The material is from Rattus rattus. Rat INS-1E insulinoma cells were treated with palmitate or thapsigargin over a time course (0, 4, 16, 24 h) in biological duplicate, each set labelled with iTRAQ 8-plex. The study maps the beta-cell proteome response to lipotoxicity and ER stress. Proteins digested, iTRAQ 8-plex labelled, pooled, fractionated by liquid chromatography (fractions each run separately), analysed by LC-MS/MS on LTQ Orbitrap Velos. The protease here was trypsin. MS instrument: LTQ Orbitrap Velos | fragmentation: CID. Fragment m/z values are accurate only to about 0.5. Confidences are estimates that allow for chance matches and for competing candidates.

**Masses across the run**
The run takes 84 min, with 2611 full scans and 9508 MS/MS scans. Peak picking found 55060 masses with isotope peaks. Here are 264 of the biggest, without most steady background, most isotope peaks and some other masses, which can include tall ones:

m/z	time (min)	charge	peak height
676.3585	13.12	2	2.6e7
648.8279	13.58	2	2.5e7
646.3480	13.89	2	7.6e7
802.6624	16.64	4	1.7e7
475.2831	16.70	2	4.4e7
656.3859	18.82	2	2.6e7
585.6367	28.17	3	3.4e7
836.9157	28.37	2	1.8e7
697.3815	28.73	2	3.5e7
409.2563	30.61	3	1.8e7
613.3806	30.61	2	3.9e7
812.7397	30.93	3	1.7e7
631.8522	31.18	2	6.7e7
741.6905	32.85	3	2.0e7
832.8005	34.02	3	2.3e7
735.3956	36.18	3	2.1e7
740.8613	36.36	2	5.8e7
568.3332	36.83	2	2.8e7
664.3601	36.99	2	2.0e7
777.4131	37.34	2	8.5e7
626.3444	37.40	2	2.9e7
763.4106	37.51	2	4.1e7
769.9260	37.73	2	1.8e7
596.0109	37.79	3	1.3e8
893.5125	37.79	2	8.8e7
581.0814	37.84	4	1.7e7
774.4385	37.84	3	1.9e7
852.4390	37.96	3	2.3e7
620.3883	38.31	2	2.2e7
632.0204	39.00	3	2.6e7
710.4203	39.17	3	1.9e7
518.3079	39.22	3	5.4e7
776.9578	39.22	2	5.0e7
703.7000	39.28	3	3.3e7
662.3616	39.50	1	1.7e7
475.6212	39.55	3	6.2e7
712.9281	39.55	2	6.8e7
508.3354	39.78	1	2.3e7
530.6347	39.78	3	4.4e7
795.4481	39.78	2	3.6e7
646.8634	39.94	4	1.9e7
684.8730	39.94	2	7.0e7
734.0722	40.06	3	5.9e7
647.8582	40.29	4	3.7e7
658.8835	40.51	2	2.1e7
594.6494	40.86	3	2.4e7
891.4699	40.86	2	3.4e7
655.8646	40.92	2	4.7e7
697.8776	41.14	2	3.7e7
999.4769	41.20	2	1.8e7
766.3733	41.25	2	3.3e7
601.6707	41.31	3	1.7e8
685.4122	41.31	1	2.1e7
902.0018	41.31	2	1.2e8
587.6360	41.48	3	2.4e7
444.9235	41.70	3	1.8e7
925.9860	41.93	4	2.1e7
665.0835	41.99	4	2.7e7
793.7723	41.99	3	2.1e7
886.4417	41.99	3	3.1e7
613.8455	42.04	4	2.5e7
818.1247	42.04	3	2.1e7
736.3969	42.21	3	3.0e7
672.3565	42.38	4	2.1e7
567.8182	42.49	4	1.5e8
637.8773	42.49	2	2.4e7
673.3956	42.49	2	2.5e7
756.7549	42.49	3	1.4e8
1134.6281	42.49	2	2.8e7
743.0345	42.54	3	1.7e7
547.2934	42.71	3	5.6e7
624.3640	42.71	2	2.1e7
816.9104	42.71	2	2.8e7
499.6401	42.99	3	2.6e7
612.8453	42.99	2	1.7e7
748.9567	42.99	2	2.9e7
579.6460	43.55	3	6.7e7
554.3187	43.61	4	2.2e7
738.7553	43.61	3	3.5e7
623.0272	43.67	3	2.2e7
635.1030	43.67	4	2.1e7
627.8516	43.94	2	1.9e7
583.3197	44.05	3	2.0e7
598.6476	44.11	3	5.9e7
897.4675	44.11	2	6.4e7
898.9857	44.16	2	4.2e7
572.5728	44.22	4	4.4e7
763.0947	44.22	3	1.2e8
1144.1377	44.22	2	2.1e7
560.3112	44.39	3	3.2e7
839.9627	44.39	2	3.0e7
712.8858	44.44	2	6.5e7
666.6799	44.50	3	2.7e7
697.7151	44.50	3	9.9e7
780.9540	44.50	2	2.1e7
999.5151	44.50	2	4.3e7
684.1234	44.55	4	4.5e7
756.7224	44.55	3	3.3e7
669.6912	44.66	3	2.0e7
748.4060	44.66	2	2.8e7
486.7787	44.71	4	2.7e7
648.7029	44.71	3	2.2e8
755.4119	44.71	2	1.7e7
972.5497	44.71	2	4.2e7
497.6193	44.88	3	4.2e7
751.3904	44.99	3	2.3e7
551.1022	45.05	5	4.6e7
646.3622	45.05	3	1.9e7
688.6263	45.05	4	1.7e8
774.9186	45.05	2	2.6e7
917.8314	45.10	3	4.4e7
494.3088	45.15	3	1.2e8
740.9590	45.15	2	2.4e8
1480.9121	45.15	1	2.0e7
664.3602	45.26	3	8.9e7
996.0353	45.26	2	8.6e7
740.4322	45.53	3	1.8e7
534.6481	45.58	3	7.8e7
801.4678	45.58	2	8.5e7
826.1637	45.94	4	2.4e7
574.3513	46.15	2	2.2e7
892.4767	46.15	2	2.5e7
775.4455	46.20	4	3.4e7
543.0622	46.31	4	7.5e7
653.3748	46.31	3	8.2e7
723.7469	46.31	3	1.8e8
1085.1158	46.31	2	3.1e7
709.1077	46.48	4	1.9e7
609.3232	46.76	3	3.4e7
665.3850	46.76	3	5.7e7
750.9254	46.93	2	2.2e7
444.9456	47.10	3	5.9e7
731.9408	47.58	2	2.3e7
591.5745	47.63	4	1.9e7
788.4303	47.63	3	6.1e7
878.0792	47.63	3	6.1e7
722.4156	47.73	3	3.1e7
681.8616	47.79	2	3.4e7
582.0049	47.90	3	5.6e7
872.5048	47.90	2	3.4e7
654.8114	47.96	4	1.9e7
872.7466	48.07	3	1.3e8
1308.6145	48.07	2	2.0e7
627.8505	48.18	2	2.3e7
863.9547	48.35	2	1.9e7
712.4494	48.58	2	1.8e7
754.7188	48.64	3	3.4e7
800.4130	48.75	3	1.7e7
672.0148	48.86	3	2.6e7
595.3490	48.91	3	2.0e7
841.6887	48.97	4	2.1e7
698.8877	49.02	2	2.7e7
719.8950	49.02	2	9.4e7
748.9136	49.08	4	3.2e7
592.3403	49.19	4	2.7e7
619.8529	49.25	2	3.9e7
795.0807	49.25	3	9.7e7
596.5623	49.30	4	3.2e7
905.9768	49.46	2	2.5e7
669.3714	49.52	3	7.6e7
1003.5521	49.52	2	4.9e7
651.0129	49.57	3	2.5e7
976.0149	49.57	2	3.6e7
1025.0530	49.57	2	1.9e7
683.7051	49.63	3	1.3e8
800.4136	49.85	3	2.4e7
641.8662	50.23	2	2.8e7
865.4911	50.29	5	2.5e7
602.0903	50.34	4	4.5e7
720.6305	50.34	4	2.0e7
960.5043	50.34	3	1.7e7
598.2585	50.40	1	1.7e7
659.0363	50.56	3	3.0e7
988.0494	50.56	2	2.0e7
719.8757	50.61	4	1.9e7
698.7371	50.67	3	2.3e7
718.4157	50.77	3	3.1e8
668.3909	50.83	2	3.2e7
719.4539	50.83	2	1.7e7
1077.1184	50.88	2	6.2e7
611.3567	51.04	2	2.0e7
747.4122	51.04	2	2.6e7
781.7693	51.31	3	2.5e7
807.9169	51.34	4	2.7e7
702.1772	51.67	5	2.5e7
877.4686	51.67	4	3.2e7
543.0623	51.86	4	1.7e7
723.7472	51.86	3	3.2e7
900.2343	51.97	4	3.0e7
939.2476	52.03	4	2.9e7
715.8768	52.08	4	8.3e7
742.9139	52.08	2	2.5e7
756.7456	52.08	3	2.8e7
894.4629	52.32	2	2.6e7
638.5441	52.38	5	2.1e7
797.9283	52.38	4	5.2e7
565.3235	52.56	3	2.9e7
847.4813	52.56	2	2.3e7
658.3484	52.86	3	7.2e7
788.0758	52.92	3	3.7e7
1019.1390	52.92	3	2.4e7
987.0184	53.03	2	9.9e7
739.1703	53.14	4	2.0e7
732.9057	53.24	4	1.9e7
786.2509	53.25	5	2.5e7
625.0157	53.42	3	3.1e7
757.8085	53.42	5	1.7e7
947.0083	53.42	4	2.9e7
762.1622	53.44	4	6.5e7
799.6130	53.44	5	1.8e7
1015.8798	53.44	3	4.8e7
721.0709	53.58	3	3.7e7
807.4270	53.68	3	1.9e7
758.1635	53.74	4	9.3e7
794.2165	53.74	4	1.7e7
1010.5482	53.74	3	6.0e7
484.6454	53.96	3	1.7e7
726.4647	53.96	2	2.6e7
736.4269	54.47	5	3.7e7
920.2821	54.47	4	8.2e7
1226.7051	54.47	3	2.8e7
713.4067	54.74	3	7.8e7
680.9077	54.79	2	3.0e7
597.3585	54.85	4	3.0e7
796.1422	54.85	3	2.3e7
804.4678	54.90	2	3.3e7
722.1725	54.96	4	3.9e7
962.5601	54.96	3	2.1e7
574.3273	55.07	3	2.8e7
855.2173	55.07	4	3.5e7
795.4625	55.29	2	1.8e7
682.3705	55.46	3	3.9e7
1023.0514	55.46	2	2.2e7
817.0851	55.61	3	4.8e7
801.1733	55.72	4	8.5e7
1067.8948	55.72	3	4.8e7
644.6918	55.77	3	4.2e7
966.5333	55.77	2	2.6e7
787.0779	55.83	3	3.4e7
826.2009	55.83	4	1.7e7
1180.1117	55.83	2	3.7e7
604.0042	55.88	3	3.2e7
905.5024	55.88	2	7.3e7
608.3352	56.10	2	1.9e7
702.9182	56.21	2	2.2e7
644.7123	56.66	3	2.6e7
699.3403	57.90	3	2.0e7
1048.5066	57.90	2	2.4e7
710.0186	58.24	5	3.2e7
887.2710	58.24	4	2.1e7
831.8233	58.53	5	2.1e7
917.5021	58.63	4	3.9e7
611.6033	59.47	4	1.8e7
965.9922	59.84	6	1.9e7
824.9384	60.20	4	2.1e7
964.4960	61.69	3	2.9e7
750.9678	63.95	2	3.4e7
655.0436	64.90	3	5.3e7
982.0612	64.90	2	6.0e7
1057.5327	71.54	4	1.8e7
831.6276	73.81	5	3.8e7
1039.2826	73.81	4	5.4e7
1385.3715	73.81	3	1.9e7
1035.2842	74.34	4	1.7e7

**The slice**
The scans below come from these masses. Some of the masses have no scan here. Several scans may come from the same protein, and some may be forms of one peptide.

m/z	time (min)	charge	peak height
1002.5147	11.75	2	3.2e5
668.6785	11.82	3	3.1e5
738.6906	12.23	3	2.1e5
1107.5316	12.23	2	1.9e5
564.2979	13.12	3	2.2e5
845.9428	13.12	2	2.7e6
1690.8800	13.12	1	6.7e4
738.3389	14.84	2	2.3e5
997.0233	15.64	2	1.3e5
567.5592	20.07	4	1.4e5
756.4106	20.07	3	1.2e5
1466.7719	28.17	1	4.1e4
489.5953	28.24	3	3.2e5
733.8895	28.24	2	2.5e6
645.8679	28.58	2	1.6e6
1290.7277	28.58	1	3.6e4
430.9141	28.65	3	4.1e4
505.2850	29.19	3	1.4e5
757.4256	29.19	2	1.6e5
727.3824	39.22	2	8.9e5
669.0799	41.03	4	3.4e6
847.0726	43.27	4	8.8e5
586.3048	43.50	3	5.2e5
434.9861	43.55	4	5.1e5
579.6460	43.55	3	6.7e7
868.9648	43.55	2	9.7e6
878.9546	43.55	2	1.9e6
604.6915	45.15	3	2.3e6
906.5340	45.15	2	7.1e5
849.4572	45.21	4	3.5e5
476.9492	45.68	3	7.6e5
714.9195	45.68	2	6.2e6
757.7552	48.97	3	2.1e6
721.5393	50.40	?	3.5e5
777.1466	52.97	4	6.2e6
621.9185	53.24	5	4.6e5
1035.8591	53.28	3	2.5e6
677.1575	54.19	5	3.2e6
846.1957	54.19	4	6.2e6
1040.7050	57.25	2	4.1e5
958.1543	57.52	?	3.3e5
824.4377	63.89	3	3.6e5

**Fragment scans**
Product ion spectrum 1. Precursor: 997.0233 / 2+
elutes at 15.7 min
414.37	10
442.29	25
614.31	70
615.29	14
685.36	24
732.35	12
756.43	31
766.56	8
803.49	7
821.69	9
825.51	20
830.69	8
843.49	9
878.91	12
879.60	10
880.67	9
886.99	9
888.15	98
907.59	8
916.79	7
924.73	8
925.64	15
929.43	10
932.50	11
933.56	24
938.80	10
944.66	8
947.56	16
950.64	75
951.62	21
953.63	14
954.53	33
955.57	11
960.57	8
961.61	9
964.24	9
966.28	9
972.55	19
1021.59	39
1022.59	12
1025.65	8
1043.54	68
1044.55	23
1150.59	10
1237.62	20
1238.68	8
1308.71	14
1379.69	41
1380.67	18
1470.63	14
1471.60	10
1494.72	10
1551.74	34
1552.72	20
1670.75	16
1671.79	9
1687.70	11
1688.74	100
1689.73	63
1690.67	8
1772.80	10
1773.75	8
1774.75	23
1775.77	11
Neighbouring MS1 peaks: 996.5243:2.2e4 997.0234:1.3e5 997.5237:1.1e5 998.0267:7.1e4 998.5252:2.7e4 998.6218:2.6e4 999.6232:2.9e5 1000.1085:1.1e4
Candidate: (itraq8)-HGDAASEAPSK(itraq8)DTV
Reliability: 0.99
Protein: Chromogranin-A (Chga, P10354, Rattus norvegicus)
Fragment annotation:
a1	414.37
b1	442.29
b3	614.31
b3 isotope	615.29
b4	685.36
b5	756.43
y4	766.56
b6-H2O	825.51
b11++	830.69
b6	843.49
b12++	888.15
y6-H2O	932.50
y6-NH3	933.56
y6	950.64
y6 isotope	951.62
b7-H2O	954.53
b7-H2O isotope	955.57
b7	972.55
y7	1021.59
y7 isotope	1022.59
b8-H2O	1025.65
b8	1043.54
b8 isotope	1044.55
y8	1150.59
y9	1237.62
y9 isotope	1238.68
y10	1308.71
y11	1379.69
y11 isotope	1380.67
y12	1494.72
y13	1551.74
y13 isotope	1552.72

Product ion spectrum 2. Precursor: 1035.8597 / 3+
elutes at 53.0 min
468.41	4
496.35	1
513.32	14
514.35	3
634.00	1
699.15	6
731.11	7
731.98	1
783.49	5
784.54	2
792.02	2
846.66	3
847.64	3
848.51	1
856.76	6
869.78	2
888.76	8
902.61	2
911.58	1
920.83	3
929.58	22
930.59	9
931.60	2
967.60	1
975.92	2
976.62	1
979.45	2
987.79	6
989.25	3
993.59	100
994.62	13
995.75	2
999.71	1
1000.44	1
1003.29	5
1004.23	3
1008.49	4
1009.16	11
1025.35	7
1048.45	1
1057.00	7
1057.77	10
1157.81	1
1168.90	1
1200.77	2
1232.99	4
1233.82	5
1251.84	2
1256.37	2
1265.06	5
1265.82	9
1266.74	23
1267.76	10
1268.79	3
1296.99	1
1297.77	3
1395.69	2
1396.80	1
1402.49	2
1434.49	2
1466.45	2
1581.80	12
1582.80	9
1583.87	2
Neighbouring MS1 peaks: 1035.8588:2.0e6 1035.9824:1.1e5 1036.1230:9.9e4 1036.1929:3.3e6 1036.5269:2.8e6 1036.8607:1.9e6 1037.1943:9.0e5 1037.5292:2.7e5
Candidate: (itraq8)-RTTYLVLDEADRM(ox)LDM(ox)GFEPQIR
Reliability: 0.90
Protein: Probable ATP-dependent RNA helicase DDX5 (Ddx5, A0A8I6G4Y3, Rattus norvegicus)
Fragment annotation:
y4	513.32
y4 isotope	514.35
b12++	869.78
y8	993.59
y8 isotope	994.62
b15++	1057.00
b8	1266.74
b8 isotope	1267.76
b9	1395.69
b9 isotope	1396.80
b11	1581.80
b11 isotope	1582.80

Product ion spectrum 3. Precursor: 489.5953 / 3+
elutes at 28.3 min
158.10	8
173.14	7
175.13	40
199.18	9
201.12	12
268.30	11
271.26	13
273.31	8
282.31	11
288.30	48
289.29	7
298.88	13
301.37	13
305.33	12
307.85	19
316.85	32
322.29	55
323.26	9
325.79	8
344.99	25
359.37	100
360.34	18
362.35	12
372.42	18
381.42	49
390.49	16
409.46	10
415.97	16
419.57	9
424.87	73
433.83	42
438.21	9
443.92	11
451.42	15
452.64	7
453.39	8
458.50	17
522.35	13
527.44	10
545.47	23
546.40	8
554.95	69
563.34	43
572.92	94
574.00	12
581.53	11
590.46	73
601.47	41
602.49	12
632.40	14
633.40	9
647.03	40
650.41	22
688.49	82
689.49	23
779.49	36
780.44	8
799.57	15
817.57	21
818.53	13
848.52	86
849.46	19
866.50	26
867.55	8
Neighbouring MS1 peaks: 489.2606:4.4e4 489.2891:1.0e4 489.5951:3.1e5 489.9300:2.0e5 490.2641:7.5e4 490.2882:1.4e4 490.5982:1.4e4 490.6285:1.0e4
Candidate: (itraq8)-GNSSESIEAIR
Reliability: 0.99
Protein: Dynamin-like GTPase OPA1, mitochondrial (Opa1, Q2TA68, Rattus norvegicus)
Fragment annotation:
y1-NH3	158.10
y1	175.13
y2-NH3	271.26
y2	288.30
y5++	301.37
b4++	325.79
y6++	344.99
y3	359.37
y3 isotope	360.34
b1	362.35
b5-H2O++	381.42
b5++	390.49
y7++	409.46
b6-H2O++	424.87
b6++	433.83
b8++	554.95
b3	563.34
b9-H2O++	581.53
b9++	590.46
y5	601.47
y5 isotope	602.49
b4-H2O	632.40
b10++	647.03
b4	650.41
y6	688.49
y6 isotope	689.49
b5	779.49
b5 isotope	780.44
y7	817.57
y7 isotope	818.53
b6	866.50
b6 isotope	867.55

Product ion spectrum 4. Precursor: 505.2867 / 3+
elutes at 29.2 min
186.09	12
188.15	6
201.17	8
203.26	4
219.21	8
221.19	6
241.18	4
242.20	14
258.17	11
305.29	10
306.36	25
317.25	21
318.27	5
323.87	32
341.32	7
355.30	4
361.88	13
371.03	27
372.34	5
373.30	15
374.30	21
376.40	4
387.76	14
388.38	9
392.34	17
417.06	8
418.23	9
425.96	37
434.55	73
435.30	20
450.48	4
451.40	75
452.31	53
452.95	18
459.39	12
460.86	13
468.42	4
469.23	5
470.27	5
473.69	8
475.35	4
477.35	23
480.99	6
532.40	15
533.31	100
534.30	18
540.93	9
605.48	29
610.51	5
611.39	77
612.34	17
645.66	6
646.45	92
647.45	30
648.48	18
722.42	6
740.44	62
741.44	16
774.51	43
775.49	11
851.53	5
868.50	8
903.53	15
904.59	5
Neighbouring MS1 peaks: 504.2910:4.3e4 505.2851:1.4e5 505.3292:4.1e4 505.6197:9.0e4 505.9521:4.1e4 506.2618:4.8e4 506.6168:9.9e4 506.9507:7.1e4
Candidate: (itraq8)-EVLQEC(cam)K(itraq8)
Reliability: 0.99
Protein: Protein Dr1 (Dr1, Q5XI68, Rattus norvegicus)
Fragment annotation:
y2++	306.36
b3++	323.87
b4++	387.76
y4-H2O++	425.96
y4++	434.55
y1	451.40
b2	533.31
b2 isotope	534.30
y6++	540.93
y2	611.39
y2 isotope	612.34
b3	646.45
b3 isotope	647.45
y3-H2O	722.42
y3	740.44
y3 isotope	741.44
b4	774.51
b4 isotope	775.49
y4	868.50
b5	903.53
b5 isotope	904.59

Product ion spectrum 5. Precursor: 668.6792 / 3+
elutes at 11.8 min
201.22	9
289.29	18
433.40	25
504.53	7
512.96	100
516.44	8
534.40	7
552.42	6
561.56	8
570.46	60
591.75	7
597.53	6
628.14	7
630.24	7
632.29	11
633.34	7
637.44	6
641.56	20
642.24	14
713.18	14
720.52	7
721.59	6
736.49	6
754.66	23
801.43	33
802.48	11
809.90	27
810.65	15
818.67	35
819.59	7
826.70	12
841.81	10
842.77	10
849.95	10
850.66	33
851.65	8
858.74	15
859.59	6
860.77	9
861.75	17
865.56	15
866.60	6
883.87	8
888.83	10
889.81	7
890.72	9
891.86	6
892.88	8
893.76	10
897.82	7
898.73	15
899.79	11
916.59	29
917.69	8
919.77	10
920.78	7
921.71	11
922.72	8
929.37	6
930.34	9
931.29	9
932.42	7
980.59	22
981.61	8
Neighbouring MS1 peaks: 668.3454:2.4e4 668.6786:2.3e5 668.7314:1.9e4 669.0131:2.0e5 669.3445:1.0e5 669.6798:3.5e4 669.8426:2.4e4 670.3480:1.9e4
Candidate: (itraq8)-QM(ox)GIDDSSK(itraq8)ENR
Reliability: 0.99
Protein: Adenylate cyclase type 6 (Adcy6, Q03343, Rattus norvegicus)
Fragment annotation:
y2	289.29
b1	433.40
y6++	512.96
b7++	534.40
a2	552.42
y7++	570.46
y8++	628.14
b3	637.44
y10++	713.18
y4	850.66
y4 isotope	851.65
b10++	858.74
b5	865.56
b5 isotope	866.60
b6	980.59
b6 isotope	981.61

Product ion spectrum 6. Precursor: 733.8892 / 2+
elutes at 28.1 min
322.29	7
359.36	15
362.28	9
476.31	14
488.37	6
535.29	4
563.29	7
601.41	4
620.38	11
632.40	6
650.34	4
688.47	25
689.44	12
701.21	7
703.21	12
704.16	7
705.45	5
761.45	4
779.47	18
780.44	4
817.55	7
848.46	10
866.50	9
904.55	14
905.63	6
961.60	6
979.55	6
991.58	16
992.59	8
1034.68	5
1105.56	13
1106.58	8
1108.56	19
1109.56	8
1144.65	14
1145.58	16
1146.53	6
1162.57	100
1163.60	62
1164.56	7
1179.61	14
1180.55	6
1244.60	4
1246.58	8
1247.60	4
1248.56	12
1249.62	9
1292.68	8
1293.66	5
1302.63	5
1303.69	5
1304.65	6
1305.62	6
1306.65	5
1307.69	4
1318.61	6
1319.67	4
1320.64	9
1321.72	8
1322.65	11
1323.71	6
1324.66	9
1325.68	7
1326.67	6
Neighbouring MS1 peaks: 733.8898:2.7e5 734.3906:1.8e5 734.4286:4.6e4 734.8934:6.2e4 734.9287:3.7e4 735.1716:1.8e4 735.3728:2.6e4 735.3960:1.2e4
The same neutral mass as scan 3, at another charge and at about the same time. Shared peaks include scan 3's b3, b4, b5, b6, y3, y5, y6 and y7.
Candidate: (itraq8)-GNSSESIEAIR
Reliability: 0.99
Protein: Dynamin-like GTPase OPA1, mitochondrial (Opa1, Q2TA68, Rattus norvegicus)
Fragment annotation:
y3	359.36
b1	362.28
b2	476.31
y4	488.37
a3	535.29
b3	563.29
y5	601.41
b4-H2O	632.40
b4	650.34
y6	688.47
y6 isotope	689.44
b5-H2O	761.45
b5	779.47
b5 isotope	780.44
y7	817.55
b6-H2O	848.46
b6	866.50
y8	904.55
y8 isotope	905.63
b7-H2O	961.60
b7	979.55
y9	991.58
y9 isotope	992.59
y10	1105.56
y10 isotope	1106.58
b8	1108.56
b8 isotope	1109.56
b9-NH3	1162.57
b9-NH3 isotope	1163.60
b9	1179.61
b9 isotope	1180.55
b10	1292.68
b10 isotope	1293.66

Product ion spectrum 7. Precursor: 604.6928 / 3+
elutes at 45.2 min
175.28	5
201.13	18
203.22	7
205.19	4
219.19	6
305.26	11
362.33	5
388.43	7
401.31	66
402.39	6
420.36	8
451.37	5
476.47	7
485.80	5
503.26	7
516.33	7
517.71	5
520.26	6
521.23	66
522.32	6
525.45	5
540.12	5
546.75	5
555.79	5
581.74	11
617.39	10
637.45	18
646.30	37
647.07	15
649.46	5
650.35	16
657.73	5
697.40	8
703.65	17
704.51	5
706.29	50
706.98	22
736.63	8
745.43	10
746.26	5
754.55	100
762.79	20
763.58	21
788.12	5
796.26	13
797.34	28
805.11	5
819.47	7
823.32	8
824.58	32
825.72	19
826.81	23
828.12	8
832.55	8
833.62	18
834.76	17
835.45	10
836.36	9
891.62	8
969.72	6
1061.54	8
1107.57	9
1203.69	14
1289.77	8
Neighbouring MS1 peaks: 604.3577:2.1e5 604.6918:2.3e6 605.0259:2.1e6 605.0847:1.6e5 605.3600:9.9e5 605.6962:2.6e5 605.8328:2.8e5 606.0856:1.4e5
Candidate: (itraq8)-TDELK(itraq8)TDLLR
Reliability: 0.99
Protein: AMSH-like protease (Stambpl1, M0RA63, Rattus norvegicus)
Fragment annotation:
y1	175.28
y3++	201.13
y3	401.31
y3 isotope	402.39
b2-H2O	503.26
y4	516.33
b2	521.23
b2 isotope	522.32
y6++	525.45
y7++	581.74
y5	617.39
y8-H2O++	637.45
y8++	646.30
b3	650.35
b7-H2O++	697.40
b7++	706.29
b4-H2O	745.43
b4-H2O isotope	746.26
b8++	762.79
b9++	819.47

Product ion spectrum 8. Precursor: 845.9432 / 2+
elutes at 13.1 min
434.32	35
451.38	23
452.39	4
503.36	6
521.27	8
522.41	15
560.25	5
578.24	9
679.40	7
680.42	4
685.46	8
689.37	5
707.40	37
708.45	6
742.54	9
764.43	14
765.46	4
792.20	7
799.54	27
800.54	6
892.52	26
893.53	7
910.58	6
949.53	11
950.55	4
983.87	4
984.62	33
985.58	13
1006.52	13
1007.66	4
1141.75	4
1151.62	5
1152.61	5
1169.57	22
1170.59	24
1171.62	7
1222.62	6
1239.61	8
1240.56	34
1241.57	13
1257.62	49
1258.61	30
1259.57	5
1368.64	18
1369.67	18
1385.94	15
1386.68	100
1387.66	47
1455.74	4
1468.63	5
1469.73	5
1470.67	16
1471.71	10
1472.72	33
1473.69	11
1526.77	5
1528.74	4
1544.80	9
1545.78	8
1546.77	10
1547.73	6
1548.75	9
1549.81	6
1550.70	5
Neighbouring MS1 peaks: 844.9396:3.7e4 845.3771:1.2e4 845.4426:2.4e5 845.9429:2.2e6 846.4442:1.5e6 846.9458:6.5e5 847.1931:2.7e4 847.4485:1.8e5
Candidate: (itraq8)-ESGEGQGGYAK(itraq8)
Reliability: 0.99
Protein: proton-translocating NAD(P)(+) transhydrogenase (Nnt, A0A8I6A0P0, Rattus norvegicus)
Fragment annotation:
b1	434.32
y1	451.38
y1 isotope	452.39
b2-H2O	503.36
b2	521.27
y2	522.41
b3-H2O	560.25
b3	578.24
a4	679.40
y3	685.46
b4-H2O	689.37
b4	707.40
b4 isotope	708.45
y4	742.54
b5	764.43
b5 isotope	765.46
y5	799.54
y5 isotope	800.54
b6	892.52
b6 isotope	893.53
y6-NH3	910.58
b7	949.53
b7 isotope	950.55
y7	984.62
y7 isotope	985.58
b8	1006.52
b8 isotope	1007.66
b9-H2O	1151.62
b9	1169.57
y9	1170.59
y9 isotope	1171.62
b10-H2O	1222.62
y10-H2O	1239.61
b10	1240.56
b10 isotope	1241.57
y10	1257.62
y10 isotope	1258.61

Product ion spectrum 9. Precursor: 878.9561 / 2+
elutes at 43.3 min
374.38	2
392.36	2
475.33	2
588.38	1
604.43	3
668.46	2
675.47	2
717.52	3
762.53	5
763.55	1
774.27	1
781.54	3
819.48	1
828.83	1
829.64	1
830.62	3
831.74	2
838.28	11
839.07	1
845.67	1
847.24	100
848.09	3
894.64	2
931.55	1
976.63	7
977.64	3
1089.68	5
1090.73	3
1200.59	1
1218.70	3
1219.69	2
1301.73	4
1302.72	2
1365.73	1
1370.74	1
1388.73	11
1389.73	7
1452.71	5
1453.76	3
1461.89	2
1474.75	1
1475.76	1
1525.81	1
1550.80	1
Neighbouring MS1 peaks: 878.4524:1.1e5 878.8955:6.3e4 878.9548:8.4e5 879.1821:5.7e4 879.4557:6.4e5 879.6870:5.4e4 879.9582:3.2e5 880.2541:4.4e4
Candidate: (itraq8)-SM(ox)ELLTSSLNEGR
Reliability: 0.90
Protein: Elongation factor-like GTPase 1 (Efl1, A6JCK4, Rattus norvegicus)
Fragment annotation:
b1	392.36
y4	475.33
y5	588.38
b3	668.46
y6	675.47
y7	762.53
b4	781.54
b5	894.64
y9	976.63
y10	1089.68
y10 isotope	1090.73
y11	1218.70
y11 isotope	1219.69

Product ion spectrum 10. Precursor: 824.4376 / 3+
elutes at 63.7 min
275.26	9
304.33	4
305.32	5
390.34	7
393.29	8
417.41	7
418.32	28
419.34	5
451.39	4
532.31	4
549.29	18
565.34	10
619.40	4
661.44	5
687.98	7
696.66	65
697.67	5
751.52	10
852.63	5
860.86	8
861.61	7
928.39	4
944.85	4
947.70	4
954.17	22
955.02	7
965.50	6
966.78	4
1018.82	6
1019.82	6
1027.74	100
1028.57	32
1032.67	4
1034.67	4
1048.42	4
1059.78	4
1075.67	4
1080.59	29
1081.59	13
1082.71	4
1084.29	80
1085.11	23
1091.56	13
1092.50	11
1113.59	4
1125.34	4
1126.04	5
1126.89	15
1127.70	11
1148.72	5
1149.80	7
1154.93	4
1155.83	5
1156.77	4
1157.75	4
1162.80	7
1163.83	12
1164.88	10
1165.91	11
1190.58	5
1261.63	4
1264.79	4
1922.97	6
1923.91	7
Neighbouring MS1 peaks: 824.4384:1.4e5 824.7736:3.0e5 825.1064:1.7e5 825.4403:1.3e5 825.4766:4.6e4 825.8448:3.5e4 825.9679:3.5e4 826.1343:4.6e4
Candidate: (itraq8)-IFGETIDIAVGNC(cam)LDRFAR
Reliability: 0.99
Protein: tRNA N6-adenosine threonylcarbamoyltransferase (Osgep, Q9WVS2, Rattus norvegicus)
Fragment annotation:
y4++	275.26
a1	390.34
y3	393.29
b1	418.32
b1 isotope	419.34
y4-NH3	532.31
y4	549.29
b2	565.34
y12++	696.66
b4	751.52
y15++	860.86
y17++	954.17
b6	965.50
y18++	1027.74
b7	1080.59
b7 isotope	1081.59
y9-NH3	1091.56
y9-NH3 isotope	1092.50
b17++	1113.59
y10-NH3	1190.58
y11-NH3	1261.63
b9	1264.79
b15	1922.97
b15 isotope	1923.91

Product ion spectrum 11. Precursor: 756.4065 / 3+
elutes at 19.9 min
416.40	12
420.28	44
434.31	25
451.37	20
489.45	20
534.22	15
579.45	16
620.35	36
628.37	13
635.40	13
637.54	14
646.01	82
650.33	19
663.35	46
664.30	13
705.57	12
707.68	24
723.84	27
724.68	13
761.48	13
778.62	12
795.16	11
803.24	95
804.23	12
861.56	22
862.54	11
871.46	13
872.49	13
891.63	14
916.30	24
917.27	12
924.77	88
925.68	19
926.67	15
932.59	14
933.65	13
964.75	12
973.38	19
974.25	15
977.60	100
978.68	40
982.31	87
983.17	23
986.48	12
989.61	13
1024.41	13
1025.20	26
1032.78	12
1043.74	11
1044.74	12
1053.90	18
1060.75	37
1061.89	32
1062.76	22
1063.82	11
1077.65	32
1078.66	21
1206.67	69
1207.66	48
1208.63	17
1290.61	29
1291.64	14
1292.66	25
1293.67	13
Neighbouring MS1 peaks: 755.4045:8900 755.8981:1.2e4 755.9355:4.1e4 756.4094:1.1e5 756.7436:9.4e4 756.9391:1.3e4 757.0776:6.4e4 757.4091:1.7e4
Candidate: (itraq8)-DNELRENDK(itraq8)EQLR
Reliability: 0.95
Protein: Phosphatidylinositol 4,5-bisphosphate 3-kinase catalytic subunit alpha isoform (Pik3ca, A0A0G2K344, Rattus norvegicus)
Fragment annotation:
y3	416.40
b1	420.28
y5++	489.45
b2	534.22
b7-H2O++	579.45
a3	635.40
b8++	646.01
b3	663.35
b3 isotope	664.30
y10++	803.24
y12++	924.77
b5	932.59
y5	977.60
y5 isotope	978.68
y7	1206.67
y7 isotope	1207.66
b8	1290.61
b8 isotope	1291.64

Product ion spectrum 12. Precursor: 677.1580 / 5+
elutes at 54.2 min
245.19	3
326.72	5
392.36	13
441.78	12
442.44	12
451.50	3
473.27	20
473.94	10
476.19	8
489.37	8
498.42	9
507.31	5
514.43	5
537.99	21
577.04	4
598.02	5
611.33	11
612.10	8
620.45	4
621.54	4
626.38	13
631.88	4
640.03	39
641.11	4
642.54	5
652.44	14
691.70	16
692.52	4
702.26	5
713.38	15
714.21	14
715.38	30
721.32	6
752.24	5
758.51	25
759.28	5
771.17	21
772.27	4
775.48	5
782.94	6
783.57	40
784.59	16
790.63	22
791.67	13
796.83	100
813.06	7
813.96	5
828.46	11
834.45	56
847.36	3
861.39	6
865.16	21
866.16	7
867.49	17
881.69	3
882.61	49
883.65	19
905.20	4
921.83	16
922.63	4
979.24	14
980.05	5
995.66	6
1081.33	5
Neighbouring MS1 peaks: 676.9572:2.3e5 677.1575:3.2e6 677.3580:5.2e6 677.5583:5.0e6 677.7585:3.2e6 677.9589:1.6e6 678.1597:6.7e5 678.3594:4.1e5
Candidate: (itraq8)-TTYLVLDEADRM(ox)LDM(ox)GFEPQIRK(itraq8)
Reliability: 0.99
Protein: Probable ATP-dependent RNA helicase DDX5 (Ddx5, A0A8I6G4Y3, Rattus norvegicus)
Fragment annotation:
b4++	392.36
b5++	441.78
y1	451.50
y5++	473.27
b2-H2O	489.37
b6++	498.42
b2	507.31
y6++	537.99
y7++	611.33
y8++	640.03
b3-H2O	652.44
y14+++	691.70
y9++ or b10++	713.38
y15+++	715.38
y10++	771.17
b4	783.57
b4 isotope	784.59
y17+++	796.83
y18+++	834.45
b12++	865.16
y19+++	867.49
b5	882.61
b5 isotope	883.65
b13++	921.83
y13++ or b14++	979.24
b6	995.66

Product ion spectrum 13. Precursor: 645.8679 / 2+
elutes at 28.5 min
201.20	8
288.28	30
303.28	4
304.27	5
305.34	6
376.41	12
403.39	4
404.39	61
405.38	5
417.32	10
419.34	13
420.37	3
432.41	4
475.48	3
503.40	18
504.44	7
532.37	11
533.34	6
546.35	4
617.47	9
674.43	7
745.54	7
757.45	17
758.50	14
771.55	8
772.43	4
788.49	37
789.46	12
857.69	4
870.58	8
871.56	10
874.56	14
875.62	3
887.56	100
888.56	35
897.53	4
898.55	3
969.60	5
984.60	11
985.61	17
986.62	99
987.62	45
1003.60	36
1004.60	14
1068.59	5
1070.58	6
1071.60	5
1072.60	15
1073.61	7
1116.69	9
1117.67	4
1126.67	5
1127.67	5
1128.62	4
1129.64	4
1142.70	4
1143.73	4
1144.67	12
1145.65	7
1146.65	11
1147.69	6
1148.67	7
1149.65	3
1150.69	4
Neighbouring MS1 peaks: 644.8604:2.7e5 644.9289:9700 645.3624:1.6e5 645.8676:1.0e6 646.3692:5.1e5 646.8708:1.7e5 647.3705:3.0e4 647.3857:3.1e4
Candidate: (itraq8)-VVNQEELR
Reliability: 0.99
Protein: Zinc finger protein 830 (Znf830, Q3MHS2, Rattus norvegicus)
Fragment annotation:
y2	288.28
a1	376.41
b1	404.39
b1 isotope	405.38
y3	417.32
a2	475.48
b2	503.40
b2 isotope	504.44
y4	546.35
b3	617.47
y5	674.43
b4	745.54
y6	788.49
y6 isotope	789.46
b5-NH3	857.69
y7-NH3	870.58
b5	874.56
b5 isotope	875.62
y7	887.56
y7 isotope	888.56
b6-H2O	985.61
b6-NH3	986.62
b6-NH3 isotope	987.62
b6	1003.60
b6 isotope	1004.60
b7	1116.69
b7 isotope	1117.67

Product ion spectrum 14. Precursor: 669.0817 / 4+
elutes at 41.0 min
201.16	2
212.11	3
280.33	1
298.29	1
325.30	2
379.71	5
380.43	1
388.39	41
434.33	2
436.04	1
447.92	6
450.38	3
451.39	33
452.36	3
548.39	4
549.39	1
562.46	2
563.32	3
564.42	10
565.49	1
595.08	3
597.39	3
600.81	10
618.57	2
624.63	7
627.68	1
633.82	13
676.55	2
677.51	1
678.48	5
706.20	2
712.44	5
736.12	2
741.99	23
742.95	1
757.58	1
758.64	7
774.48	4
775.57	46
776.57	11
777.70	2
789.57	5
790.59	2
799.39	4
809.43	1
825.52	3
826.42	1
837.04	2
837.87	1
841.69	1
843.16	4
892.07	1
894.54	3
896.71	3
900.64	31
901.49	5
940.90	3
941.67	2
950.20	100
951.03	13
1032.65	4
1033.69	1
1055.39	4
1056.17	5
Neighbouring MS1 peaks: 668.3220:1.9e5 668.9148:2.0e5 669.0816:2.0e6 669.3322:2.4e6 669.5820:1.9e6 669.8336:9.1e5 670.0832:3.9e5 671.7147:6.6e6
Candidate: (itraq8)-YEDIC(cam)P(ox)STHNM(ox)DVPNIK(itraq8)
Reliability: 0.40
Runners-up: (itraq8)-YEDIC(cam)PSTH(ox)NM(ox)DVPNIK(itraq8) - 0.15; (itraq8)-YEDIC(cam)P(ox)STH(ox)NMDVPNIK(itraq8) - 0.15; something unlisted - 0.30
Protein: Eukaryotic translation initiation factor 5A-1 (Eif5a, Q3T1J1, Rattus norvegicus), if the peptide is right
Fragment annotation for the leading candidate:
y4++	388.39
y1	451.39
y1 isotope	452.36
y2	564.42
y2 isotope	565.49
b2	597.39
y3	678.48
b3	712.44
y4	775.57
y4 isotope	776.57
b4	825.52
b4 isotope	826.42
b11++	843.16
b12++	900.64
b13++	950.20

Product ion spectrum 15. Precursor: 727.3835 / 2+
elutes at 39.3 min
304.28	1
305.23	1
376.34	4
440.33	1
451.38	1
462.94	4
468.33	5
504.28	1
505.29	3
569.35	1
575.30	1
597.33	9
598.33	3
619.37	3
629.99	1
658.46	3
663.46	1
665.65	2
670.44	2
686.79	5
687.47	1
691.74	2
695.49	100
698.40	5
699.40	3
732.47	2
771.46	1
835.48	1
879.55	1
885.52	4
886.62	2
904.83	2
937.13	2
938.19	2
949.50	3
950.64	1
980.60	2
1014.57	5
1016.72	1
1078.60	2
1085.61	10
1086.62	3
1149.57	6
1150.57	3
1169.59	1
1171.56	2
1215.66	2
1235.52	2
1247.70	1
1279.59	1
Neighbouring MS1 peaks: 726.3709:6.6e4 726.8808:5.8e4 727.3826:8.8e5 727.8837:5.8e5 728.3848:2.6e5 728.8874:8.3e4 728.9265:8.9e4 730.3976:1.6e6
Candidate: (itraq8)-AENIM(ox)ASLER
Reliability: 0.90
Protein: Dedicator of cytokinesis 11 (Dock11, A0A0G2JV16, Rattus norvegicus)
Fragment annotation:
b1	376.34
y4	504.28
b2	505.29
b3	619.37
y8	949.50
y9	1078.60

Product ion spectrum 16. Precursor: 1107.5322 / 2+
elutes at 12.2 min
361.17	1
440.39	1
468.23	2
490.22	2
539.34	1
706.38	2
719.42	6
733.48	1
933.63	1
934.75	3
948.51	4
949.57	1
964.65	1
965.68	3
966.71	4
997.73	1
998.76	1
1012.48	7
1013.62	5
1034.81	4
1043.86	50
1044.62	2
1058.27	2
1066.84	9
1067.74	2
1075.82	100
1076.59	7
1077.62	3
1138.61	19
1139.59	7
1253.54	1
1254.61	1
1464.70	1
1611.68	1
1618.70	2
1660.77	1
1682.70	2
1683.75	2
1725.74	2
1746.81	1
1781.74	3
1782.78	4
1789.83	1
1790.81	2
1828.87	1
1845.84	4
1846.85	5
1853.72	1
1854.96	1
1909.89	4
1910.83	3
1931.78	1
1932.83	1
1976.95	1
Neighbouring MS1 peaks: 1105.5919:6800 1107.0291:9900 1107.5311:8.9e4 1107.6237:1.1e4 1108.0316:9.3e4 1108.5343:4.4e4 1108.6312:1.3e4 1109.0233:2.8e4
Candidate: (itraq8)-YAM(ox)M(ox)QDK(itraq8)SEEGER
Reliability: 0.90
Protein: Death domain-associated protein 6 (Daxx, Q8VIB2, Rattus norvegicus)
Fragment annotation:
y3	361.17
b1	468.23
y4	490.22
y7	1138.61
y7 isotope	1139.59

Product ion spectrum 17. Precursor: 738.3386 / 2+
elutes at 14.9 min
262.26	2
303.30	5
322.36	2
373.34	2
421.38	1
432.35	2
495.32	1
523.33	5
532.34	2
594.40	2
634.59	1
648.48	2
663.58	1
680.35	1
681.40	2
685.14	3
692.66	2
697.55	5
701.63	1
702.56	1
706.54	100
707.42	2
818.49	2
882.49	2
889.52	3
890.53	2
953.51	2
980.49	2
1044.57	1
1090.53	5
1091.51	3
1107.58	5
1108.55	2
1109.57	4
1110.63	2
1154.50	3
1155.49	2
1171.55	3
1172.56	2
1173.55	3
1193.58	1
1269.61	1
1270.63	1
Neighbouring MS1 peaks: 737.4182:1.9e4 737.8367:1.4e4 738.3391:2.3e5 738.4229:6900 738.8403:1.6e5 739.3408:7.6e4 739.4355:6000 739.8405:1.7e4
Candidate: (itraq8)-W(diox)ASM(ox)SEEQR
Reliability: 0.40
Runners-up: something unlisted - 0.60
Protein: Tyrosine-protein kinase BAZ1B (Baz1b, A6J0E2, Rattus norvegicus), if the peptide is right
Fragment annotation:
y2	303.30
b1	523.33
b2	594.40
y7	882.49
b6	1044.57
b7	1173.55

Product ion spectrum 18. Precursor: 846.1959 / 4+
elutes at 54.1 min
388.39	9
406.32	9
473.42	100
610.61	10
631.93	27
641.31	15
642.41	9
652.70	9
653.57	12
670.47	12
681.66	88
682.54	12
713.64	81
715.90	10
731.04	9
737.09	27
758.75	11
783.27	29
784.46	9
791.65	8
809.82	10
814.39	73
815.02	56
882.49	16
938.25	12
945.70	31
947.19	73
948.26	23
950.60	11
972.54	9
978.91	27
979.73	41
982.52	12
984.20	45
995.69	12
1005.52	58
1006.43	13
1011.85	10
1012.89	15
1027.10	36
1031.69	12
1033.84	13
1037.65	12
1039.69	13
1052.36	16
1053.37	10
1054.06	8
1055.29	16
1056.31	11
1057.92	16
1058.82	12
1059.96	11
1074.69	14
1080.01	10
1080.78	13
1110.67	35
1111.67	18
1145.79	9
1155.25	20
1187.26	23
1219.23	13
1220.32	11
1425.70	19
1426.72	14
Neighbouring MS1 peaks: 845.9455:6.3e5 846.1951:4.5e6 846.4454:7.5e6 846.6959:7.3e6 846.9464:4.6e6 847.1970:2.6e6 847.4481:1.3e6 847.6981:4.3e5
The same neutral mass as scan 12, at another charge and at about the same time. Recurring here: scan 12's b5, b6 and y5++.
Candidate: (itraq8)-TTYLVLDEADRM(ox)LDM(ox)GFEPQIRK(itraq8)
Reliability: 0.99
Protein: Probable ATP-dependent RNA helicase DDX5 (Ddx5, A0A8I6G4Y3, Rattus norvegicus)
Fragment annotation:
b1	406.32
y5++	473.42
b3	670.47
y9++ or b10++	713.64
b11++	791.65
b5	882.49
y5	945.70
y13++ or b14++	978.91
b6	995.69
b15++	1052.36
y6	1074.69
b7	1110.67
b7 isotope	1111.67
b18++	1219.23
y9 or b10	1425.70

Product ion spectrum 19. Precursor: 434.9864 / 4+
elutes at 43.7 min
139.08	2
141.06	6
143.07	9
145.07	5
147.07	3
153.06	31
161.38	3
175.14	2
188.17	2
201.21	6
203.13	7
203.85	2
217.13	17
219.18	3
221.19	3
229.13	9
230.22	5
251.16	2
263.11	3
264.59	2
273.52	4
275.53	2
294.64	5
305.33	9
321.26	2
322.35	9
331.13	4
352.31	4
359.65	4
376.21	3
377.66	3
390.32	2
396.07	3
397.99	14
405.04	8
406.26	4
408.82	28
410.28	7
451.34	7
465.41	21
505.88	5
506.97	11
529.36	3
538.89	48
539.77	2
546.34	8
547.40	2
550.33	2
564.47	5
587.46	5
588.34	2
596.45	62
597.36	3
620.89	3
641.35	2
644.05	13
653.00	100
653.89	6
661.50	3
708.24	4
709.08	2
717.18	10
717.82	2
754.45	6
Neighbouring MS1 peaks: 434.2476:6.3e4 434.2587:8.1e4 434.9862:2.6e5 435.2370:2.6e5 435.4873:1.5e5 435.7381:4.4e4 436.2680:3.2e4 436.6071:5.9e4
Candidate: (itraq8)-QLDM(ox)ILDEQRR
Reliability: 0.99
Protein: Protein ERGIC-53 (Lman1, Q62902, Rattus norvegicus)
Fragment annotation:
b1++	217.13
y2	331.13
y5++	352.31
y9+++	397.99
b4++ or a1	405.04
y6++	408.82
y7++	465.41
b2-NH3	529.36
y8++	538.89
b2	546.34
b2 isotope	547.40
y9++	596.45
y10-H2O++	644.05
y10++	653.00
b3	661.50

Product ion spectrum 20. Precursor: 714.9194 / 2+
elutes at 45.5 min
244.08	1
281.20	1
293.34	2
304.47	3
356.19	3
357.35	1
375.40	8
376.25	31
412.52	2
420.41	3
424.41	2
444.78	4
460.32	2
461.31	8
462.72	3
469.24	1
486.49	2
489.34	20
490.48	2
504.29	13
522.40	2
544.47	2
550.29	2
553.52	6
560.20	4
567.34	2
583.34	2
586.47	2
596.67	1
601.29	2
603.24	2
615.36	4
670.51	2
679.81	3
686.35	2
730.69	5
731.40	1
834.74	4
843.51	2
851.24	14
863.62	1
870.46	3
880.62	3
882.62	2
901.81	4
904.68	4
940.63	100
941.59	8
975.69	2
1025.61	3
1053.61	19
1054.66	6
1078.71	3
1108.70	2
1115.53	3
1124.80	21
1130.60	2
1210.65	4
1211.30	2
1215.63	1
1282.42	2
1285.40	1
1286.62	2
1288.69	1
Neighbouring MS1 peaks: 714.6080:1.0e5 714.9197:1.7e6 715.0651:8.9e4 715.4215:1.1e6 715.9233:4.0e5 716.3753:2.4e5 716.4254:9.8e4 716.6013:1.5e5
Candidate: (itraq8)-AIPLPEEVTR
Reliability: 0.99
Protein: Elongation factor-like GTPase 1 (Efl1, A6JCK4, Rattus norvegicus)
Fragment annotation:
y3	375.40
b1	376.25
a2	461.31
b2	489.34
b2 isotope	490.48
y4	504.29
y5-H2O	615.36
y8	940.63
y8 isotope	941.59
y9	1053.61
b7	1054.66

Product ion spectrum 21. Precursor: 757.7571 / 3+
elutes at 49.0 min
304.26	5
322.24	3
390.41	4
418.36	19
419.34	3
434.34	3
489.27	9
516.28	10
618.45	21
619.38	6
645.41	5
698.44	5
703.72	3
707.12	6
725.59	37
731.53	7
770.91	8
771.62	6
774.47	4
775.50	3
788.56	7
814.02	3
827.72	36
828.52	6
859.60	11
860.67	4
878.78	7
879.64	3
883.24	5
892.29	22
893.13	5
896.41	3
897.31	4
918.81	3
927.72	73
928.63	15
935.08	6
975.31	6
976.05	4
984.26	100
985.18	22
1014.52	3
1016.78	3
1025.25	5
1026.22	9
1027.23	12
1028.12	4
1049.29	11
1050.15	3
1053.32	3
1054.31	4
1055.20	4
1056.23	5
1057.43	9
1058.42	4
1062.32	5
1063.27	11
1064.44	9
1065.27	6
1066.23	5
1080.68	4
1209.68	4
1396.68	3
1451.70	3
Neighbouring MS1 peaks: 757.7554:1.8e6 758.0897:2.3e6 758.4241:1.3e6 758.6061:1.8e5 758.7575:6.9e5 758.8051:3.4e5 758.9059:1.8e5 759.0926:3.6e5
Candidate: (itraq8)-LAEIGAPIQGSREELVER
Reliability: 0.99
Protein: Splicing factor 3b, subunit 2 (Predicted), isoform CRA_a (Sf3b2, A6HZ38, Rattus norvegicus)
Fragment annotation:
y2	304.26
a1	390.41
b1	418.36
b1 isotope	419.34
b2	489.27
y4	516.28
b3	618.45
b3 isotope	619.38
y5	645.41
y12++	707.12
b4	731.53
y14++	770.91
y6	774.47
y6 isotope	775.50
b5	788.56
b13++	814.02
y15++	827.72
b6	859.60
b6 isotope	860.67
b14++	878.78
y16++	892.29
y17++	927.72
b15++	935.08
b16++	984.26
b17++	1049.29

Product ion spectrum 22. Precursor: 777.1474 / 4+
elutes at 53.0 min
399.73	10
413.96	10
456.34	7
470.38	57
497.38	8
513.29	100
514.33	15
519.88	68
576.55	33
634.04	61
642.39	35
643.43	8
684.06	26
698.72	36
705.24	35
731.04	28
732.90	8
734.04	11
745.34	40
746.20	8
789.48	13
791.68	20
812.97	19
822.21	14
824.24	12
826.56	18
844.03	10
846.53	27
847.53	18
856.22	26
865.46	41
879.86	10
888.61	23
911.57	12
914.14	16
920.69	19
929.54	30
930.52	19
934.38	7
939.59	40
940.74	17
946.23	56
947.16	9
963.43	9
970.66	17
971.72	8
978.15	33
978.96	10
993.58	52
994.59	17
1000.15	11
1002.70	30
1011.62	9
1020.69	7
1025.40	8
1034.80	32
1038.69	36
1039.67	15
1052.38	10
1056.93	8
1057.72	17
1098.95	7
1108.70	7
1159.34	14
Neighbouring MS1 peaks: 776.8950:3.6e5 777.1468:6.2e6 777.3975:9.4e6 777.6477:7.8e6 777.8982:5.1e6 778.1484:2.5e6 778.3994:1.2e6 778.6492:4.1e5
Candidate: (itraq8)-RTTYLVLDEADRM(ox)LDM(ox)GFEPQIR
Reliability: 0.99
Protein: Probable ATP-dependent RNA helicase DDX5 (Ddx5, A0A8I6G4Y3, Rattus norvegicus)
Fragment annotation:
b4++	413.96
b5++	470.38
y8++	497.38
y4	513.29
y4 isotope	514.33
b6++	519.88
b7++	576.55
b8++	634.04
y5	642.39
y5 isotope	643.43
b9++	698.72
b15+++	705.24
b10++	734.04
y6	789.48
b11++	791.68
b4	826.56
y7	846.53
y7 isotope	847.53
y14++	856.22
b19+++	865.46
a5 or y15-H2O++	911.57
y15++	920.69
b5	939.59
b5 isotope	940.74
y16++	978.15
y8	993.58
y8 isotope	994.59
b6-H2O	1020.69
y17++	1034.80
b6	1038.69
b6 isotope	1039.67
y9	1108.70
b17++	1159.34

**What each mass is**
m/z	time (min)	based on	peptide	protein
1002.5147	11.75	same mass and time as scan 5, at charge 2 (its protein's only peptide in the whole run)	(itraq8)-QM(ox)GIDDSSK(itraq8)ENR	Adcy6 (rests on one peptide)
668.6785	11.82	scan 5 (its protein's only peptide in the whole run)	(itraq8)-QM(ox)GIDDSSK(itraq8)ENR	Adcy6 (rests on one peptide)
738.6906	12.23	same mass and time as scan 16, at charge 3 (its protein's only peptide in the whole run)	(itraq8)-YAM(ox)M(ox)QDK(itraq8)SEEGER	Daxx (rests on one peptide)
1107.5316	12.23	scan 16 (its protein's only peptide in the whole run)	(itraq8)-YAM(ox)M(ox)QDK(itraq8)SEEGER	Daxx (rests on one peptide)
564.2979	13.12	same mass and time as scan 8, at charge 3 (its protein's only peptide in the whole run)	(itraq8)-ESGEGQGGYAK(itraq8)	Nnt (rests on one peptide)
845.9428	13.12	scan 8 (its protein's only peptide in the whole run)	(itraq8)-ESGEGQGGYAK(itraq8)	Nnt (rests on one peptide)
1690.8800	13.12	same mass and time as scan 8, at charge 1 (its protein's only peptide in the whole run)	(itraq8)-ESGEGQGGYAK(itraq8)	Nnt (rests on one peptide)
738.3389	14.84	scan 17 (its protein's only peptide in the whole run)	(itraq8)-W(diox)ASM(ox)SEEQR (only a guess)	Baz1b, if the peptide is right (rests on one peptide)
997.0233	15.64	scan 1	(itraq8)-HGDAASEAPSK(itraq8)DTV	Chga
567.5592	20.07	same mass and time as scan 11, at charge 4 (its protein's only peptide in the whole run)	(itraq8)-DNELRENDK(itraq8)EQLR	Pik3ca (rests on one peptide)
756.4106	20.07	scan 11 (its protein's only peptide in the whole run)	(itraq8)-DNELRENDK(itraq8)EQLR	Pik3ca (rests on one peptide)
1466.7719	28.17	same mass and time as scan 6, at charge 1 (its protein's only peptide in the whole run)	(itraq8)-GNSSESIEAIR	Opa1 (rests on one peptide)
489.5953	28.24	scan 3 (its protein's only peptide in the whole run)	(itraq8)-GNSSESIEAIR	Opa1 (rests on one peptide)
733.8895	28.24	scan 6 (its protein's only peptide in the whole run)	(itraq8)-GNSSESIEAIR	Opa1 (rests on one peptide)
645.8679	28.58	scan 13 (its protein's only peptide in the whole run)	(itraq8)-VVNQEELR	Znf830 (rests on one peptide)
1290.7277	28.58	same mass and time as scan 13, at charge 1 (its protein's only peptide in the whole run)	(itraq8)-VVNQEELR	Znf830 (rests on one peptide)
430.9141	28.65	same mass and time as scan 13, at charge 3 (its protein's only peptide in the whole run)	(itraq8)-VVNQEELR	Znf830 (rests on one peptide)
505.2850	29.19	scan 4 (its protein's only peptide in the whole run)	(itraq8)-EVLQEC(cam)K(itraq8)	Dr1 (rests on one peptide)
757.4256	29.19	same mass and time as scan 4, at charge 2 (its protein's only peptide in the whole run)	(itraq8)-EVLQEC(cam)K(itraq8)	Dr1 (rests on one peptide)
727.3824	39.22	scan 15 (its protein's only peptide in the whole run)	(itraq8)-AENIM(ox)ASLER	Dock11 (rests on one peptide)
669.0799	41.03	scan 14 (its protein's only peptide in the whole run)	(itraq8)-YEDIC(cam)P(ox)STHNM(ox)DVPNIK(itraq8) (only a guess)	Eif5a, if the peptide is right (rests on one peptide)
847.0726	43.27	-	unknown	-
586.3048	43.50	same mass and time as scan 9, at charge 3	(itraq8)-SM(ox)ELLTSSLNEGR	Efl1
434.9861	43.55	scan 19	(itraq8)-QLDM(ox)ILDEQRR	Lman1
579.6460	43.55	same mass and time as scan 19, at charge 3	(itraq8)-QLDM(ox)ILDEQRR	Lman1
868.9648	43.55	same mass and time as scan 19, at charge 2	(itraq8)-QLDM(ox)ILDEQRR	Lman1
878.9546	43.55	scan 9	(itraq8)-SM(ox)ELLTSSLNEGR	Efl1
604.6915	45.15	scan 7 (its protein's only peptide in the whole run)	(itraq8)-TDELK(itraq8)TDLLR	Stambpl1 (rests on one peptide)
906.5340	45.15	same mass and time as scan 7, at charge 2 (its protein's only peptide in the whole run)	(itraq8)-TDELK(itraq8)TDLLR	Stambpl1 (rests on one peptide)
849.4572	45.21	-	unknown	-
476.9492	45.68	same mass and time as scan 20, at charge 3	(itraq8)-AIPLPEEVTR	Efl1
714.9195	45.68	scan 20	(itraq8)-AIPLPEEVTR	Efl1
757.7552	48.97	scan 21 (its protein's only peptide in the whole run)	(itraq8)-LAEIGAPIQGSREELVER	Sf3b2 (rests on one peptide)
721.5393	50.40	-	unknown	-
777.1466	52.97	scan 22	(itraq8)-RTTYLVLDEADRM(ox)LDM(ox)GFEPQIR	Ddx5
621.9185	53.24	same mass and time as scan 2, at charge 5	(itraq8)-RTTYLVLDEADRM(ox)LDM(ox)GFEPQIR	Ddx5
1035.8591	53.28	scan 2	(itraq8)-RTTYLVLDEADRM(ox)LDM(ox)GFEPQIR	Ddx5
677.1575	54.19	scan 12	(itraq8)-TTYLVLDEADRM(ox)LDM(ox)GFEPQIRK(itraq8)	Ddx5
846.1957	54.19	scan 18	(itraq8)-TTYLVLDEADRM(ox)LDM(ox)GFEPQIRK(itraq8)	Ddx5
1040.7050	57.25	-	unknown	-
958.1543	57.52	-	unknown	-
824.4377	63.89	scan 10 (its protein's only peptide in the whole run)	(itraq8)-IFGETIDIAVGNC(cam)LDRFAR	Osgep (rests on one peptide)

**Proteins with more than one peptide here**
- Scans 2, 12, 18 and 22: 2 peptides of Probable ATP-dependent RNA helicase DDX5 (Ddx5, A0A8I6G4Y3, Rattus norvegicus). These scans cover residues 243-266 of its 617 residues.
- Scans 9 and 20: 2 peptides of Elongation factor-like GTPase 1 (Efl1, A6JCK4, Rattus norvegicus). These scans cover residues 755-764 and 775-787 of its 1127 residues.